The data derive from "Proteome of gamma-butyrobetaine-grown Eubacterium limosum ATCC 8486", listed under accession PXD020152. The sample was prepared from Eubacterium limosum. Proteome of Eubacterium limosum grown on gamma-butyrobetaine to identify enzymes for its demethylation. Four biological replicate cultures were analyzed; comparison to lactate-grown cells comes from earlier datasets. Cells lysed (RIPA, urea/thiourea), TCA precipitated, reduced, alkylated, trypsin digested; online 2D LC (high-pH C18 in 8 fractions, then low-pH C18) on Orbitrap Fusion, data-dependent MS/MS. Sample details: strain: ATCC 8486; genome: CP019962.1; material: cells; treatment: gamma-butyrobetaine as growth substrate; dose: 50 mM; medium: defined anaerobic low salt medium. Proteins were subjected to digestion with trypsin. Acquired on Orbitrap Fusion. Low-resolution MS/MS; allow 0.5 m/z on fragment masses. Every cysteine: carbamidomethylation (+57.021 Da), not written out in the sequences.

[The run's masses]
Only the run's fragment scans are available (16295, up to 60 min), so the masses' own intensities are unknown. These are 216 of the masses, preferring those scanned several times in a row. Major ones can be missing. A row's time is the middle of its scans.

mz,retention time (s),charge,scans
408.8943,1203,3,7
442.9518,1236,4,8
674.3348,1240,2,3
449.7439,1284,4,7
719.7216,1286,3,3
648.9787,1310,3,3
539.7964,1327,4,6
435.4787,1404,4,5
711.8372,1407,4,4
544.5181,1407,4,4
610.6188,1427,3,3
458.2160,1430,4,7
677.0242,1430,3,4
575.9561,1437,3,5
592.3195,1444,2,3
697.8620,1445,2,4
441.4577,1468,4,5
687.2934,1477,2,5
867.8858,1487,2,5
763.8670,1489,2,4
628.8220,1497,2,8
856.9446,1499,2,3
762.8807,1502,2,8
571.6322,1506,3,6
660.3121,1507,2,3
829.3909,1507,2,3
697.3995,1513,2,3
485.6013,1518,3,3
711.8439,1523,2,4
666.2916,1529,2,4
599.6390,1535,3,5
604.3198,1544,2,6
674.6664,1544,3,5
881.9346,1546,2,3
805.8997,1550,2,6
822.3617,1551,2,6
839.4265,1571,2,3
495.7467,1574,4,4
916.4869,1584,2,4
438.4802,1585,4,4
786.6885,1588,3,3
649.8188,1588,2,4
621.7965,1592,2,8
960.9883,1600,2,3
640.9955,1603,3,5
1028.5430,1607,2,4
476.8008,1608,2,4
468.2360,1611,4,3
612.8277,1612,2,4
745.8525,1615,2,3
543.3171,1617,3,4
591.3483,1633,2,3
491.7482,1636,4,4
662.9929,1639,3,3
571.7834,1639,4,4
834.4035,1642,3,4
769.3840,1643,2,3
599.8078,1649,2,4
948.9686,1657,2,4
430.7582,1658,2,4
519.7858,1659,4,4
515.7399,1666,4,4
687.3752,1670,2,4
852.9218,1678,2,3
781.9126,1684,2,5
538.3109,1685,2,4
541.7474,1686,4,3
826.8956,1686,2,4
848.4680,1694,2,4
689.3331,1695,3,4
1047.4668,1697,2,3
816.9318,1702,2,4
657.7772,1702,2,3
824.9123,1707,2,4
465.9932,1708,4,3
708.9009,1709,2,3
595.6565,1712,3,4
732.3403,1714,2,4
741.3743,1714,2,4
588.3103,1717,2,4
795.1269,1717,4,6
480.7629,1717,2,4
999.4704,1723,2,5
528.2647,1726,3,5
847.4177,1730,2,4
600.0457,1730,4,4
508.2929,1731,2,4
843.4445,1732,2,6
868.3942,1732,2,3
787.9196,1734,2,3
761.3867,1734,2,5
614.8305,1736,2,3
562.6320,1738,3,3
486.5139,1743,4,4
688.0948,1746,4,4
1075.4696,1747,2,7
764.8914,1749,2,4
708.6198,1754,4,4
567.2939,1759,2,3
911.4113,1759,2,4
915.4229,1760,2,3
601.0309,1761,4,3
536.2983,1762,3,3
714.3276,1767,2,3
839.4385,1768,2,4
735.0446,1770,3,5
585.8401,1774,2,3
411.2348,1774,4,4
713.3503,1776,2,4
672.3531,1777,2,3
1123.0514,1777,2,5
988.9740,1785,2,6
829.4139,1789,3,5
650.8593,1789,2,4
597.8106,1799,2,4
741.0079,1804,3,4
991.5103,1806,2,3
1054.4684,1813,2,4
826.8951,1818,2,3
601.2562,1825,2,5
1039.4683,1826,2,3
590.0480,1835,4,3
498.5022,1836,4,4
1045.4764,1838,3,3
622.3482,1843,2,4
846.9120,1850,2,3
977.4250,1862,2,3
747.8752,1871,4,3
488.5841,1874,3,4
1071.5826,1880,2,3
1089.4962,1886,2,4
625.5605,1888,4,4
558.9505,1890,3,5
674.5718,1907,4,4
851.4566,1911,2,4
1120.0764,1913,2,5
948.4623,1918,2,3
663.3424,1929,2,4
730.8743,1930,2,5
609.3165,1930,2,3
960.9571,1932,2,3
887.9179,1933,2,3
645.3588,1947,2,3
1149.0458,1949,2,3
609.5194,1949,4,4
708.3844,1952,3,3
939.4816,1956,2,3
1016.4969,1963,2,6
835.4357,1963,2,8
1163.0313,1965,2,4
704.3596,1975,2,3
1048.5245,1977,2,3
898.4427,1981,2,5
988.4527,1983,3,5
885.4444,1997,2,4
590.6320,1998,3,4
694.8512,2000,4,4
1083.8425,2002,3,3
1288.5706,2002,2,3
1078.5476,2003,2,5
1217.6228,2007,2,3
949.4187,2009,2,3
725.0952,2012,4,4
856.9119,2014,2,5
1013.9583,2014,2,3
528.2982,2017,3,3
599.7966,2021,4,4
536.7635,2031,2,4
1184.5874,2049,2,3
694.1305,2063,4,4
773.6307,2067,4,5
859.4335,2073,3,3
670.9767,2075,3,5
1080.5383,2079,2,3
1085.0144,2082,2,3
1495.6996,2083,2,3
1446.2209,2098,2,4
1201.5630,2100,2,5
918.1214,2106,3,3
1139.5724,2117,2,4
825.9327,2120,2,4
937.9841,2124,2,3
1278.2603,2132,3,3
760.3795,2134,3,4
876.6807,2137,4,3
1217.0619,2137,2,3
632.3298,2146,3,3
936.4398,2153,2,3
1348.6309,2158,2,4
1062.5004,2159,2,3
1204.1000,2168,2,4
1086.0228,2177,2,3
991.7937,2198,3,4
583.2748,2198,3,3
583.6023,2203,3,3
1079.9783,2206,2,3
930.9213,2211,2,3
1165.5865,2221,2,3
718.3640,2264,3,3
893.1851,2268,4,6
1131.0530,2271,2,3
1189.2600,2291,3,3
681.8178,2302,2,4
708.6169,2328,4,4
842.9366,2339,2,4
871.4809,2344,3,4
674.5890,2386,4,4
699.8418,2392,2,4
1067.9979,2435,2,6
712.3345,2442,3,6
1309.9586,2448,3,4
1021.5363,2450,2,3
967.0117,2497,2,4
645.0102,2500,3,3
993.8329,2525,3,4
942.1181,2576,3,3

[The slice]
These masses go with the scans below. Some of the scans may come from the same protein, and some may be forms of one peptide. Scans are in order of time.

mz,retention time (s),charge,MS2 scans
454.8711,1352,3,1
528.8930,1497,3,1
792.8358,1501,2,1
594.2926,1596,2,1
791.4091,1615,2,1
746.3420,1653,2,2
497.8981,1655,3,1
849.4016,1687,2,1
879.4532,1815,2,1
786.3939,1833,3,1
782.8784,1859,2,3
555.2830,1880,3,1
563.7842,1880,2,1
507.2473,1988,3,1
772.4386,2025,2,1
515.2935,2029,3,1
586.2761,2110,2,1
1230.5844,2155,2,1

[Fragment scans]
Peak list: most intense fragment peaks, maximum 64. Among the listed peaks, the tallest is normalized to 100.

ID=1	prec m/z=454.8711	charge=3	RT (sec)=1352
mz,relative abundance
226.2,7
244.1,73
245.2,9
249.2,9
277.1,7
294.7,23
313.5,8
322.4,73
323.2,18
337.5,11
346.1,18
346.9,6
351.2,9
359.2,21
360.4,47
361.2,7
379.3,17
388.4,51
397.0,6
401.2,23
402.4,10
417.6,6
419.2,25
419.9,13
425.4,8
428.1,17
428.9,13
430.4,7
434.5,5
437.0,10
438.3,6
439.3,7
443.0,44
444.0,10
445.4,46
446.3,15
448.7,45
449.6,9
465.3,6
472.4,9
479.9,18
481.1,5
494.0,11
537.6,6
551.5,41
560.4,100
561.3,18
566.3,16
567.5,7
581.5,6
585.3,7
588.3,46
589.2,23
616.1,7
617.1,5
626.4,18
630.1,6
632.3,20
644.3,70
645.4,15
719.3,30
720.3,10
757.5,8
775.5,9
Peak identities: nothing assigned
Candidate: unidentified

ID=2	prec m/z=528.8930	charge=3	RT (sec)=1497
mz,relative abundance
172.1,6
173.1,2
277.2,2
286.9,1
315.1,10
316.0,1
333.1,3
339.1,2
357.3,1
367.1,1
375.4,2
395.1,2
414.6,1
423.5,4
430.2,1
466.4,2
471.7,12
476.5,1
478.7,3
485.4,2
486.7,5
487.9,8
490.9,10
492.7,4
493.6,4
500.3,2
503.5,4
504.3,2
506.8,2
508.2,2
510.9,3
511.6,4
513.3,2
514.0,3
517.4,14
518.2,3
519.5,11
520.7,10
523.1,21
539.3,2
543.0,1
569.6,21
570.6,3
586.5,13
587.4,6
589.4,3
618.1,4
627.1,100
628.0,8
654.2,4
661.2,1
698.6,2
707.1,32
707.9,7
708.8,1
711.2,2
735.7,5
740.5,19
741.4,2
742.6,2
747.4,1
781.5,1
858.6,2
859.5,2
Peak identities:
y7(2+) 423.5
y8(2+) 487.9
y9(2+) 569.6
y10(2+) 627.1
y11(2+) 707.1
y11(3+) 471.7
y12(3+) 490.9
b3 333.1
b3-H2O 315.1
parent-H2O(3+) 523.1
Candidate: DGCDYEVEVYAHK 0.99

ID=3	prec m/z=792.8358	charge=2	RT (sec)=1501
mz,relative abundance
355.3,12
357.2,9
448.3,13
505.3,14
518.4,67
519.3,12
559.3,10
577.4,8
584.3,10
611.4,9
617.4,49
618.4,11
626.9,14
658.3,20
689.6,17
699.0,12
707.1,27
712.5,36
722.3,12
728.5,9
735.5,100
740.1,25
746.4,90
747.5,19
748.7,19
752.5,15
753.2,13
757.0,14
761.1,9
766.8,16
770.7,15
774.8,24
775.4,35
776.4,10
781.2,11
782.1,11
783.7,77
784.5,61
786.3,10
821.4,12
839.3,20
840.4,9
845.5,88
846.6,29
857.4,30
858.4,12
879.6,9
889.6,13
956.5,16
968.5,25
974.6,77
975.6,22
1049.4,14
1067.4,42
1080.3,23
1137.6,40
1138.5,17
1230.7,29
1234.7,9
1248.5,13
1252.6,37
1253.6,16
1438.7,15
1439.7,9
Peak identities:
y3 355.3
y4 518.4
y5 617.4
y6 746.4
y7 845.5
y8 974.6
y9 1137.6
y10 1252.6
y10(2+) 626.9
y11(2+) 707.1
y12(2+) 735.5
b4 448.3
b5 611.4
b6 740.1
b7 839.3
b9 1067.4
b12 1438.7
y10-H2O 1234.7
b6-H2O 722.3
b7-H2O 821.4
b9-H2O 1049.4
parent-H2O(2+) 783.7
y4 M+1 519.3
y5 M+1 618.4
y6 M+1 747.5
b7 M+1 840.4
y7 M+1 846.6
y8 M+1 975.6
y9 M+1 1138.5
y10 M+1 1253.6
b12 M+1 1439.7
Candidate: DGCDYEVEVYAHK 0.99

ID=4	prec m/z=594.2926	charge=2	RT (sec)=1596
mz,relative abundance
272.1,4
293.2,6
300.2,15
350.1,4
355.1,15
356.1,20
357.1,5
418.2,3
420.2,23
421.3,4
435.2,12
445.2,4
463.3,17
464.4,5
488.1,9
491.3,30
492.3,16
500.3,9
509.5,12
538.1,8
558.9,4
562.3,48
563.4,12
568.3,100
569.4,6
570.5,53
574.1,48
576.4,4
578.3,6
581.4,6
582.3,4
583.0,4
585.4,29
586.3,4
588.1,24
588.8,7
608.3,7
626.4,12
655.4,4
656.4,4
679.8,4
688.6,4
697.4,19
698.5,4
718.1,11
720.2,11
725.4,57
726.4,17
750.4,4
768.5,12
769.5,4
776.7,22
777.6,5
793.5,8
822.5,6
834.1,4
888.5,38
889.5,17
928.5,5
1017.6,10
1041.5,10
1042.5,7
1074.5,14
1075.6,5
Peak identities:
y3 420.2
y4 491.3
y5 562.3
y6 725.4
y7 888.5
y8 1017.6
y8(2+) 509.5
y9 1074.5
b3 300.2
b4 463.3
b5 626.4
b6 697.4
b7 768.5
b8 928.5
b9 1041.5
y8-H2O(2+) 500.3
b4-H2O 445.2
b5-H2O 608.3
b7-H2O 750.4
a4 435.2
parent-H2O(2+) 585.4
y3 M+1 421.3
b4 M+1 464.4
y5 M+1 563.4
b6 M+1 698.5
y6 M+1 726.4
b7 M+1 769.5
y7 M+1 889.5
b9 M+1 1042.5
y9 M+1 1075.6
Candidate: LGEYYAACIK 0.99

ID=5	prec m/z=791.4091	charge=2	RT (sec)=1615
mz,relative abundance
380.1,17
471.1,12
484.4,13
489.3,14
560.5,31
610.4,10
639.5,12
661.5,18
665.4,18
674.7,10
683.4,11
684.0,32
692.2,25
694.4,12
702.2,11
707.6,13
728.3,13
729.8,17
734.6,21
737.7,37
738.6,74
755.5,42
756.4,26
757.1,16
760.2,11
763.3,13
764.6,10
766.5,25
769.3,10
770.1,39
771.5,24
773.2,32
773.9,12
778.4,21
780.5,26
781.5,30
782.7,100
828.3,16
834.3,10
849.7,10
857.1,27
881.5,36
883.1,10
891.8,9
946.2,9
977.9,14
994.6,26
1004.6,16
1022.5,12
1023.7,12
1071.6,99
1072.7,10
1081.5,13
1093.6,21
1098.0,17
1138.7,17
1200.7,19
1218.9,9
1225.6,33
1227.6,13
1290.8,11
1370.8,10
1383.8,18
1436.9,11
Peak identities:
y5 489.3
y6 560.5
y8 780.5
y9 881.5
y10 994.6
y11 1081.5
y12 1138.7
y13 1225.6
y15 1383.8
b11 1022.5
b12 1093.6
b11-H2O 1004.6
b8-H2O or y15-H2O(2+) 683.4
parent-H2O(2+) 782.7
Candidate: VVGTSGSLTGYAGGIDK 0.99

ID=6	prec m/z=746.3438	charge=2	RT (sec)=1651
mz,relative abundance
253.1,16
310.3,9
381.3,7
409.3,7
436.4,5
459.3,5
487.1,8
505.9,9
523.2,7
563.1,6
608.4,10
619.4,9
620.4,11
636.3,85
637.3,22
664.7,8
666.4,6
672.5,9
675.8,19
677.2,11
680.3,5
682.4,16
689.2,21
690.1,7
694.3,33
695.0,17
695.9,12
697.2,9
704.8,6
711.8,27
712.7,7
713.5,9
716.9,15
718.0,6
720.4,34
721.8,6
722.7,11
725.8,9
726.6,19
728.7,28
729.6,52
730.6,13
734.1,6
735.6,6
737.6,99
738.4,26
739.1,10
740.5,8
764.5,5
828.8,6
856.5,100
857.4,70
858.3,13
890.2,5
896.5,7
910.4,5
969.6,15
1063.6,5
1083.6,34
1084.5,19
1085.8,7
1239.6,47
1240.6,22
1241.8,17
Peak identities:
y3 436.4
y6 856.5
y7 969.6
y8 1083.6
y10 1239.6
y10(2+) 620.4
y11(2+) 689.2
b2 253.1
b3 310.3
b4 409.3
b5 523.2
b6 636.3
b8 896.5
b6-NH3 619.4
a4 381.3
parent-H2O(2+) 737.6
b6 M+1 637.3
y6 M+1 857.4
y8 M+1 1084.5
y10 M+1 1240.6
Candidate: DHGVNIPYCFNR 0.99

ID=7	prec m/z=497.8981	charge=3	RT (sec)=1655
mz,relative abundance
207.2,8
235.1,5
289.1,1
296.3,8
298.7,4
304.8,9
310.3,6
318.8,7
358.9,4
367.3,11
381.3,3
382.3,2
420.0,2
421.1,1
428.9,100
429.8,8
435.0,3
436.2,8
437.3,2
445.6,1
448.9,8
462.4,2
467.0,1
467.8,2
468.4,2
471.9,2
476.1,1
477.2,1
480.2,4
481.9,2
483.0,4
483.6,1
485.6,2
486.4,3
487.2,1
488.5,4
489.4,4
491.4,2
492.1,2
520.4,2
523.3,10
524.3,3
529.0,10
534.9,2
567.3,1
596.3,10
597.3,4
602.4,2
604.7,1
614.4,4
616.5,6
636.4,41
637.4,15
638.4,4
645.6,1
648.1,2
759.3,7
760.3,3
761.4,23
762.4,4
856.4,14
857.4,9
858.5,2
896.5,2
Same neutral mass as scan 6, at another charge and at about the same time. Shared peaks include scan 6's b5, b6, y3 and y6.
Peak identities:
y3 436.2
y4 596.3
y4(2+) 298.7
y5 759.3
y6 856.4
y6(2+) 428.9
b5 523.3
b6 636.4
b6(2+) 318.8
b7(2+) 367.3
b8(2+) 448.9
b9(2+) 529.0
b10(2+) 602.4
b2-H2O 235.1
y3 M+1 437.3
b5 M+1 524.3
y4 M+1 597.3
b6 M+1 637.4
y5 M+1 760.3
y6 M+1 857.4
Candidate: DHGVNIPYCFNR 0.99

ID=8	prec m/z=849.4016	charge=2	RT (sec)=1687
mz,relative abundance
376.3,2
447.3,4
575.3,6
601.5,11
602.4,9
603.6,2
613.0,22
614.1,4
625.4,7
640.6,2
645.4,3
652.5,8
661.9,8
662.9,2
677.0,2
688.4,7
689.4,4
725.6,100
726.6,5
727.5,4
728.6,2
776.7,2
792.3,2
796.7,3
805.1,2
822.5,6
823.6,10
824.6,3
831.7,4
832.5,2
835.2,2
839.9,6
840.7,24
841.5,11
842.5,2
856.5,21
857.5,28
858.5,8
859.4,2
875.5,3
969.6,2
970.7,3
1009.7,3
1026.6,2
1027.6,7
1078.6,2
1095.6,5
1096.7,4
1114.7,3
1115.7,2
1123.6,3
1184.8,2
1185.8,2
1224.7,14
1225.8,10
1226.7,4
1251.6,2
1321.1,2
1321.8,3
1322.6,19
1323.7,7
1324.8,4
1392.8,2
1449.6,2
Peak identities:
y5 447.3
y7 575.3
y8 688.4
y15 1449.6
y15(2+) 725.6
b10 1123.6
b12 1251.6
a10 1095.6
parent-H2O(2+) 840.7
Candidate: FTPGNCYGIIGAN(+0.98)GAGK 0.45

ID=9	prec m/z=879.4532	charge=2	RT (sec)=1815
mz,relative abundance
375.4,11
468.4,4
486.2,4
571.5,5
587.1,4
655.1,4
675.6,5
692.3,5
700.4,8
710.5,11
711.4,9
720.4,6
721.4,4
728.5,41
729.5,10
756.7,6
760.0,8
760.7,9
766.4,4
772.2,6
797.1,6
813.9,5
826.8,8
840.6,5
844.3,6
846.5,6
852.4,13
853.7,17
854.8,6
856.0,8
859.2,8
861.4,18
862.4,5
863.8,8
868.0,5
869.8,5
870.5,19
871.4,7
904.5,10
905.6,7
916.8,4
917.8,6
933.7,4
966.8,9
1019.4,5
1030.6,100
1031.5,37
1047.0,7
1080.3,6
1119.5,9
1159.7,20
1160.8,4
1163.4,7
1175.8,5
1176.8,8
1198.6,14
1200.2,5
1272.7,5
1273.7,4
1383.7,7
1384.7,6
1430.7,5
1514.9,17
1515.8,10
Peak identities:
y3 375.4
y8 846.5
y9 933.7
y10 1030.6
y11 1159.7
y12 1272.7
b5 486.2
b7 728.5
b14 1383.7
b15 1514.9
b5-H2O 468.4
b7-H2O 710.5
a7 700.4
parent-H2O(2+) 870.5
b7 M+1 729.5
y10 M+1 1031.5
y11 M+1 1160.8
y12 M+1 1273.7
b14 M+1 1384.7
b15 M+1 1515.8
Candidate: ILSGDLEPSSGDVIMPK 0.99

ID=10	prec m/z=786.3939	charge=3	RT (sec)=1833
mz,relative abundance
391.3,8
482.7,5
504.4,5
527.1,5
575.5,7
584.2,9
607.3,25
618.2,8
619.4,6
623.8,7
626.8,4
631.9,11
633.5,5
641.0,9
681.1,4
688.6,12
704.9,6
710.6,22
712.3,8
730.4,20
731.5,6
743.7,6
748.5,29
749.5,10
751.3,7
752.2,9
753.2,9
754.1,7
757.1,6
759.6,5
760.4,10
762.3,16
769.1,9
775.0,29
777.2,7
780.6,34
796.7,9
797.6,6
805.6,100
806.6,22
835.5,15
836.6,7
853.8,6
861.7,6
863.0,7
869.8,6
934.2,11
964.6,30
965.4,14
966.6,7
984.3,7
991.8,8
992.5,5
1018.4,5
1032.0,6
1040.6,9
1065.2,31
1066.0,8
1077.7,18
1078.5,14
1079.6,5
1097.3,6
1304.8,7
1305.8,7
Peak identities:
y3 391.3
y4 504.4
y5 633.5
y7 835.5
y8 964.6
y9 1077.7
y11 1304.8
y13(2+) 757.1
y16(2+) 934.2
y17(2+) 991.8
y18(2+) 1065.2
y18(3+) 710.6
b10(2+) 584.2
b11(2+) 641.0
b13(2+) 762.3
b15(2+) 863.0
b17(2+) 984.3
b18(2+) 1040.6
b11-H2O(2+) 631.9
y12(2+) or b12-H2O(2+) 688.6
b6-H2O or y6-H2O 730.4
y6 or b6 748.5
b14-H2O(2+) or y14-H2O(2+) 796.7
y14(2+) or b14(2+) 805.6
parent-H2O(3+) 780.6
y7 M+1 836.6
y8 M+1 965.4
y9 M+1 1078.5
y11 M+1 1305.8
Candidate: EVFDKEPHANLLESDELLMK 0.99

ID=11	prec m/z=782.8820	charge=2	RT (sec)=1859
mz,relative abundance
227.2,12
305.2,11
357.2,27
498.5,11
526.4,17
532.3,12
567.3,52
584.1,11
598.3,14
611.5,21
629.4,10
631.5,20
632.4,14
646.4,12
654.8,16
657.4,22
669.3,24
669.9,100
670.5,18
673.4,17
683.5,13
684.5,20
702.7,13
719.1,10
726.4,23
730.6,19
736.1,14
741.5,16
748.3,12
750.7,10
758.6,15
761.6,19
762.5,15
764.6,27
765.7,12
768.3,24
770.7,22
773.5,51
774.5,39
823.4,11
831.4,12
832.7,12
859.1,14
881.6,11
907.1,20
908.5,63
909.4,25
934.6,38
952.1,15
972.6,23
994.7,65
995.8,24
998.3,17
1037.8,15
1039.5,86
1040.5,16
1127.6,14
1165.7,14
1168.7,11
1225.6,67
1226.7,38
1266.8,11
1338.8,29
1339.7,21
Peak identities:
y5 567.3
y8 908.5
y9 1039.5
y11 1225.6
y12 1338.8
y12(2+) 669.9
y13(2+) 726.4
b2 227.2
b5 526.4
b6 657.4
b10 1127.6
a5 498.5
a6 629.4
parent-H2O(2+) 773.5
y8 M+1 909.4
y9 M+1 1040.5
y11 M+1 1226.7
y12 M+1 1339.7
Candidate: ILLGEMEPDEGSFK 0.99

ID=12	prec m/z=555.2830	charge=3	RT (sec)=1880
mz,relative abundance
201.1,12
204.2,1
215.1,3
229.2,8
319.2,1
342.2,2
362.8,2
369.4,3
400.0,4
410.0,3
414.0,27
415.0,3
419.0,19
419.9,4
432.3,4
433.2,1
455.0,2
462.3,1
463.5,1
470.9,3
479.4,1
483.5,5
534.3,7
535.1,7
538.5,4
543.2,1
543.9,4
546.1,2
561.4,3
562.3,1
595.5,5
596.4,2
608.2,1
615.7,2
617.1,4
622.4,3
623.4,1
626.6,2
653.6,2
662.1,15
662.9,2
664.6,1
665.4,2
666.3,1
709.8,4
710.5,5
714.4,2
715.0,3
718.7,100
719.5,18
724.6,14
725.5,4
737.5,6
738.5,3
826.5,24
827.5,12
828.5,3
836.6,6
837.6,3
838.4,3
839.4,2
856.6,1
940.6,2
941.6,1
Peak identities:
y4 432.3
y5 561.4
y6 724.6
y11(2+) 662.1
y12(2+) 718.7
b2 229.2
b7 826.5
b7(2+) 414.0
b8(2+) 470.9
b10(2+) 617.1
a2 201.1
y4 M+1 433.2
y5 M+1 562.3
y6 M+1 725.5
b7 M+1 827.5
Candidate: DIIAHLYNYEIDGK 0.99

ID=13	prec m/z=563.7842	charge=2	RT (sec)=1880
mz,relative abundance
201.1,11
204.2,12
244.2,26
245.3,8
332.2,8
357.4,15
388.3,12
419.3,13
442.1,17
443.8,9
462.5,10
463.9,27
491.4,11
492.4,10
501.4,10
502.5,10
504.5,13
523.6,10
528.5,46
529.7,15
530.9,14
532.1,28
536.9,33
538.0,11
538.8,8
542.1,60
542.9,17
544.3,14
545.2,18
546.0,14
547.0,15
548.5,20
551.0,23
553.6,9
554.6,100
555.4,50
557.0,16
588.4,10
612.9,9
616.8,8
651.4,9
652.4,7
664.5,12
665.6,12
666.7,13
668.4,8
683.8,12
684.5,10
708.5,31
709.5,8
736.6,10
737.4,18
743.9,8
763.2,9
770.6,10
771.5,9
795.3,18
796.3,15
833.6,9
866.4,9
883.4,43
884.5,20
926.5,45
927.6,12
Peak identities:
y2 244.2
y3 357.4
y4 504.5
y5 651.4
y6 708.5
y7 795.3
y8 926.5
y8(2+) 463.9
y9(2+) 528.5
b2 201.1
b3 332.2
b4 419.3
b8 883.4
parent-H2O(2+) 554.6
y6 M+1 709.5
b8 M+1 884.5
y8 M+1 927.6
Candidate: AEMSGFFIPK 0.99

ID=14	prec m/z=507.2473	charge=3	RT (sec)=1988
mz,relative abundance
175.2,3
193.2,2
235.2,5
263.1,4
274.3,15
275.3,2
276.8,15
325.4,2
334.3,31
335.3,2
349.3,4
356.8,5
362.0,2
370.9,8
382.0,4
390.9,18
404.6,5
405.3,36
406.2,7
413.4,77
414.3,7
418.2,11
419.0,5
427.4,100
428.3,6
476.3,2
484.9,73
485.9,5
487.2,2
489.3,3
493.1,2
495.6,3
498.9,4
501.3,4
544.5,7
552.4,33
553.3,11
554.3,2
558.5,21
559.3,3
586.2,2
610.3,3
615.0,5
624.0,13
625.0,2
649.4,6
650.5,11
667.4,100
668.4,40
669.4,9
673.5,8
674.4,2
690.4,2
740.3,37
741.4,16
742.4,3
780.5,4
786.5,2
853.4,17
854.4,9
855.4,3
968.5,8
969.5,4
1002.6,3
Peak identities:
y1 175.2
y2 274.3
y3 405.3
y4 552.4
y4(2+) 276.8
y5 667.4
y5(2+) 334.3
y6 780.5
y6(2+) 390.9
y10(2+) 650.5
b3 349.3
b6 740.3
b6(2+) 370.9
b7 853.4
b7(2+) 427.4
b8 968.5
b8(2+) 484.9
b9(2+) 558.5
b10(2+) 624.0
b11(2+) 673.5
y5-H2O 649.4
b7-H2O(2+) 418.2
a2 193.2
y3 M+1 406.2
y4 M+1 553.3
y5 M+1 668.4
b6 M+1 741.4
b7 M+1 854.4
b8 M+1 969.5
Candidate: GYKEDFIDFMVR 0.99

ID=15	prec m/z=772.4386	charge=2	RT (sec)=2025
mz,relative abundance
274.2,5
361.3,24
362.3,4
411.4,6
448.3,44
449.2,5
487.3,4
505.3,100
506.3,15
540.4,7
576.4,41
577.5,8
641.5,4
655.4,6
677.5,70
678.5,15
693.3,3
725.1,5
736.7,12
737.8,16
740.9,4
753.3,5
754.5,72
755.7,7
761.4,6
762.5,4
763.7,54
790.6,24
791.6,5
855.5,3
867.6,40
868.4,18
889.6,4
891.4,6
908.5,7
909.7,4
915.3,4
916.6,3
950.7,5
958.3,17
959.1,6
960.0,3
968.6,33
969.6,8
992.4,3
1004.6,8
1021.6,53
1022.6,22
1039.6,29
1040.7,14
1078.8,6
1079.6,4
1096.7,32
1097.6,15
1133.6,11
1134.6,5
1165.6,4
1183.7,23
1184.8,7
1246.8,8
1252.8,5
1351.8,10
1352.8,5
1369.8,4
Peak identities:
y2 274.2
y3 361.3
y4 448.3
y5 505.3
y6 576.4
y7 677.5
y8 790.6
y9 889.6
y10 1004.6
y11 1133.6
y12 1246.8
b4 411.4
b5 540.4
b6 655.4
b7 754.5
b8 867.6
b9 968.6
b10 1039.6
b11 1096.7
b12 1183.7
b14 1369.8
y5-H2O 487.3
b9-H2O 950.7
b10-H2O 1021.6
b11-H2O 1078.8
b12-H2O 1165.6
b13-H2O 1252.8
b14-H2O 1351.8
parent-H2O(2+) 763.7
y3 M+1 362.3
y4 M+1 449.2
y5 M+1 506.3
y6 M+1 577.5
y7 M+1 678.5
b7 M+1 755.7
y8 M+1 791.6
b8 M+1 868.4
b9 M+1 969.6
b10-H2O M+1 1022.6
b10 M+1 1040.7
b11-H2O M+1 1079.6
b11 M+1 1097.6
y11 M+1 1134.6
b12 M+1 1184.8
Candidate: AIIIEDVITAGSSVR 0.99

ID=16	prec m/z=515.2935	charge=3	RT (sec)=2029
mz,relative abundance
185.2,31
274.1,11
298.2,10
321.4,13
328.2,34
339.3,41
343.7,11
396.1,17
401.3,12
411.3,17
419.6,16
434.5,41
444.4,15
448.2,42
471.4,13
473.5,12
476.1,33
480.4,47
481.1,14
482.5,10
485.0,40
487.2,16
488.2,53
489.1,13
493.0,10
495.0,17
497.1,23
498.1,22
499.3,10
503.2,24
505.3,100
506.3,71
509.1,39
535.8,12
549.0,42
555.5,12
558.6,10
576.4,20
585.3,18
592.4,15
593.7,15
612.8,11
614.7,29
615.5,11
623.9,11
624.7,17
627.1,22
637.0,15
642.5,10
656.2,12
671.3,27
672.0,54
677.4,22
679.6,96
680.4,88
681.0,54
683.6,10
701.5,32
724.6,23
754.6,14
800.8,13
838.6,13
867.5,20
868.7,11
The same neutral mass as scan 15, at another charge and at about the same time. Shared peaks include that scan's b4, b7, b8, y2, y4, y5, y6 and y7.
Peak identities:
y2 274.1
y4 448.2
y5 505.3
y6 576.4
y7 677.4
y7(2+) 339.3
y8(2+) 396.1
y12(2+) 623.9
b2 185.2
b3 298.2
b4 411.3
b7 754.6
b8 867.5
b8(2+) 434.5
b9(2+) 485.0
b11(2+) 549.0
b12(2+) 592.4
b9-H2O(2+) 476.1
Candidate: AIIIEDVITAGSSVR 0.99

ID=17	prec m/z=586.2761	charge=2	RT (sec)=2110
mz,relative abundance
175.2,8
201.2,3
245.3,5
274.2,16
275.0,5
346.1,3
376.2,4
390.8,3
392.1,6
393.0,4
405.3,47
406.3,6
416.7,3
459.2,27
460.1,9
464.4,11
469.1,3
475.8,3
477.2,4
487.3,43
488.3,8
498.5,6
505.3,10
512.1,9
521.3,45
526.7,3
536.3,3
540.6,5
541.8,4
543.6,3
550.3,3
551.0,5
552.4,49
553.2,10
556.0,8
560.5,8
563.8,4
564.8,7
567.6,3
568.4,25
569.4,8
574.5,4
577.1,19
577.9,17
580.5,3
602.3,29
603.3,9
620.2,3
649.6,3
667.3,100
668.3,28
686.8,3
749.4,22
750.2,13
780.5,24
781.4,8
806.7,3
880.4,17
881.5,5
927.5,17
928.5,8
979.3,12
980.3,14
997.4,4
Against scan 14, this peptide measures about 348.18 Da lighter. Recurring here: scan 14's y1, y2, y3, y4, y5, y6 and y6(2+). Shifted by that mass: that scan's b6 to 392.1 (b3 here), b7 to 505.3 (b4 here), b8 to 620.2 (b5 here).
Peak identities:
y1 175.2
y2 274.2
y3 405.3
y4 552.4
y5 667.3
y6 780.5
y6(2+) 390.8
y7 927.5
y7(2+) 464.4
b3 392.1
b4 505.3
b5 620.2
b8 997.4
b4-H2O 487.3
b5-H2O 602.3
b6-H2O 749.4
b7-H2O 880.4
a4 477.2
y3 M+1 406.3
b4-H2O M+1 488.3
y4 M+1 553.2
b5-H2O M+1 603.3
y5 M+1 668.3
b6-H2O M+1 750.2
y6 M+1 781.4
b7-H2O M+1 881.5
y7 M+1 928.5
Candidate: EDFIDFMVR 0.99

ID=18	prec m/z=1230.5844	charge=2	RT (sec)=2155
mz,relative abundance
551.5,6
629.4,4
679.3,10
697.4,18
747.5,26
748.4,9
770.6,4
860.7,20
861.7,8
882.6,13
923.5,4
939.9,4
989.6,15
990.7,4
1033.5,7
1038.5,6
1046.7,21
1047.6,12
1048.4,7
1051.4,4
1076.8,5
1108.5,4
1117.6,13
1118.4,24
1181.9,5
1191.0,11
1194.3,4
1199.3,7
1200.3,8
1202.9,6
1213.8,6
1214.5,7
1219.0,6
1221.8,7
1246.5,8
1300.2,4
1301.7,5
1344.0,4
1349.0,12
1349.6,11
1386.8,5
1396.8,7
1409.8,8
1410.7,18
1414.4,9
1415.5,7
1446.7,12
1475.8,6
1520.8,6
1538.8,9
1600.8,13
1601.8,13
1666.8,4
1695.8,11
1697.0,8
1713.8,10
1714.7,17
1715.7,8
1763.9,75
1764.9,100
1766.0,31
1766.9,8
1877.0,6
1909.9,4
Peak identities:
y5 551.5
y7 747.5
y8 860.7
y9 989.6
y10 1046.7
y11 1117.6
y13 1409.8
y15 1666.8
y16 1763.9
y16(2+) 882.6
y17 1877.0
b6 697.4
b8 923.5
b9 1051.4
b10 1214.5
b14 1600.8
b15 1713.8
b17 1909.9
y14-NH3 1520.8
b6-H2O 679.3
b9-H2O 1033.5
b12-H2O 1396.8
b15-H2O 1695.8
a12 1386.8
parent-H2O(2+) 1221.8
y7 M+1 748.4
y8 M+1 861.7
y9 M+1 990.7
y10 M+1 1047.6
b14 M+1 1601.8
b15-H2O M+1 1697.0
y16 M+1 1764.9
Candidate: YFGDTLPEQYEAGELPVFDAAK 0.99

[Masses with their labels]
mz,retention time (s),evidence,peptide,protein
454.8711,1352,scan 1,unknown,-
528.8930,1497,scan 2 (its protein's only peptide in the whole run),DGCDYEVEVYAHK,Uncharacterized protein (A0AAC9QSM9) (rests on one peptide)
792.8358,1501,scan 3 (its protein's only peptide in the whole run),DGCDYEVEVYAHK,Uncharacterized protein (A0AAC9QSM9) (rests on one peptide)
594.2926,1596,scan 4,LGEYYAACIK,pyrE
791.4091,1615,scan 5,VVGTSGSLTGYAGGIDK,Methylated-DNA--protein-cysteine methyltransferase (A0ABT5UN26)
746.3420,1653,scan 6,DHGVNIPYCFNR,pyrE
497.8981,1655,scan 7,DHGVNIPYCFNR,pyrE
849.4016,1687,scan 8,FTPGNCYGIIGAN(+0.98)GAGK (only a guess),"ABC transporter ATP-binding protein (A0AAC9QXN5), if the peptide is right"
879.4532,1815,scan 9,ILSGDLEPSSGDVIMPK,ABC transporter ATP-binding protein (A0AAC9QXN5)
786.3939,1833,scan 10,EVFDKEPHANLLESDELLMK,Amino acid-binding protein (A0AAC9QV75)
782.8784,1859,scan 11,ILLGEMEPDEGSFK,ABC transporter ATP-binding protein (A0AAC9QXN5)
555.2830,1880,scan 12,DIIAHLYNYEIDGK,pyrE
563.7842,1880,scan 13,AEMSGFFIPK,Methylated-DNA--protein-cysteine methyltransferase (A0ABT5UN26)
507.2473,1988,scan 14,GYKEDFIDFMVR,pyrE
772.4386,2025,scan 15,AIIIEDVITAGSSVR,pyrE
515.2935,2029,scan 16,AIIIEDVITAGSSVR,pyrE
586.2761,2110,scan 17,EDFIDFMVR,pyrE
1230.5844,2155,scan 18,YFGDTLPEQYEAGELPVFDAAK,Methylated-DNA--protein-cysteine methyltransferase (A0ABT5UN26)

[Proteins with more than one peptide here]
- Scans 4, 6, 7, 12, 14, 15, 16 and 17: 6 peptides of Orotate phosphoribosyltransferase (pyrE, A0AAC9QVD9). These scans cover residues 2-13, 48-57, 87-98, 121-135 and 188-201 of its 221 residues.
- Scans 5, 13 and 18: 3 peptides of Methylated-DNA--protein-cysteine methyltransferase (PTZ04_08560, A0ABT5UN26). These scans cover residues 37-58, 141-157 and 167-176 of its 181 residues.
- Scans 9 and 11: 2 peptides of ABC transporter ATP-binding protein (B2M23_19760, A0AAC9QXN5). These scans cover residues 46-62 and 364-377 of its 532 residues. Scan 8 may belong here too.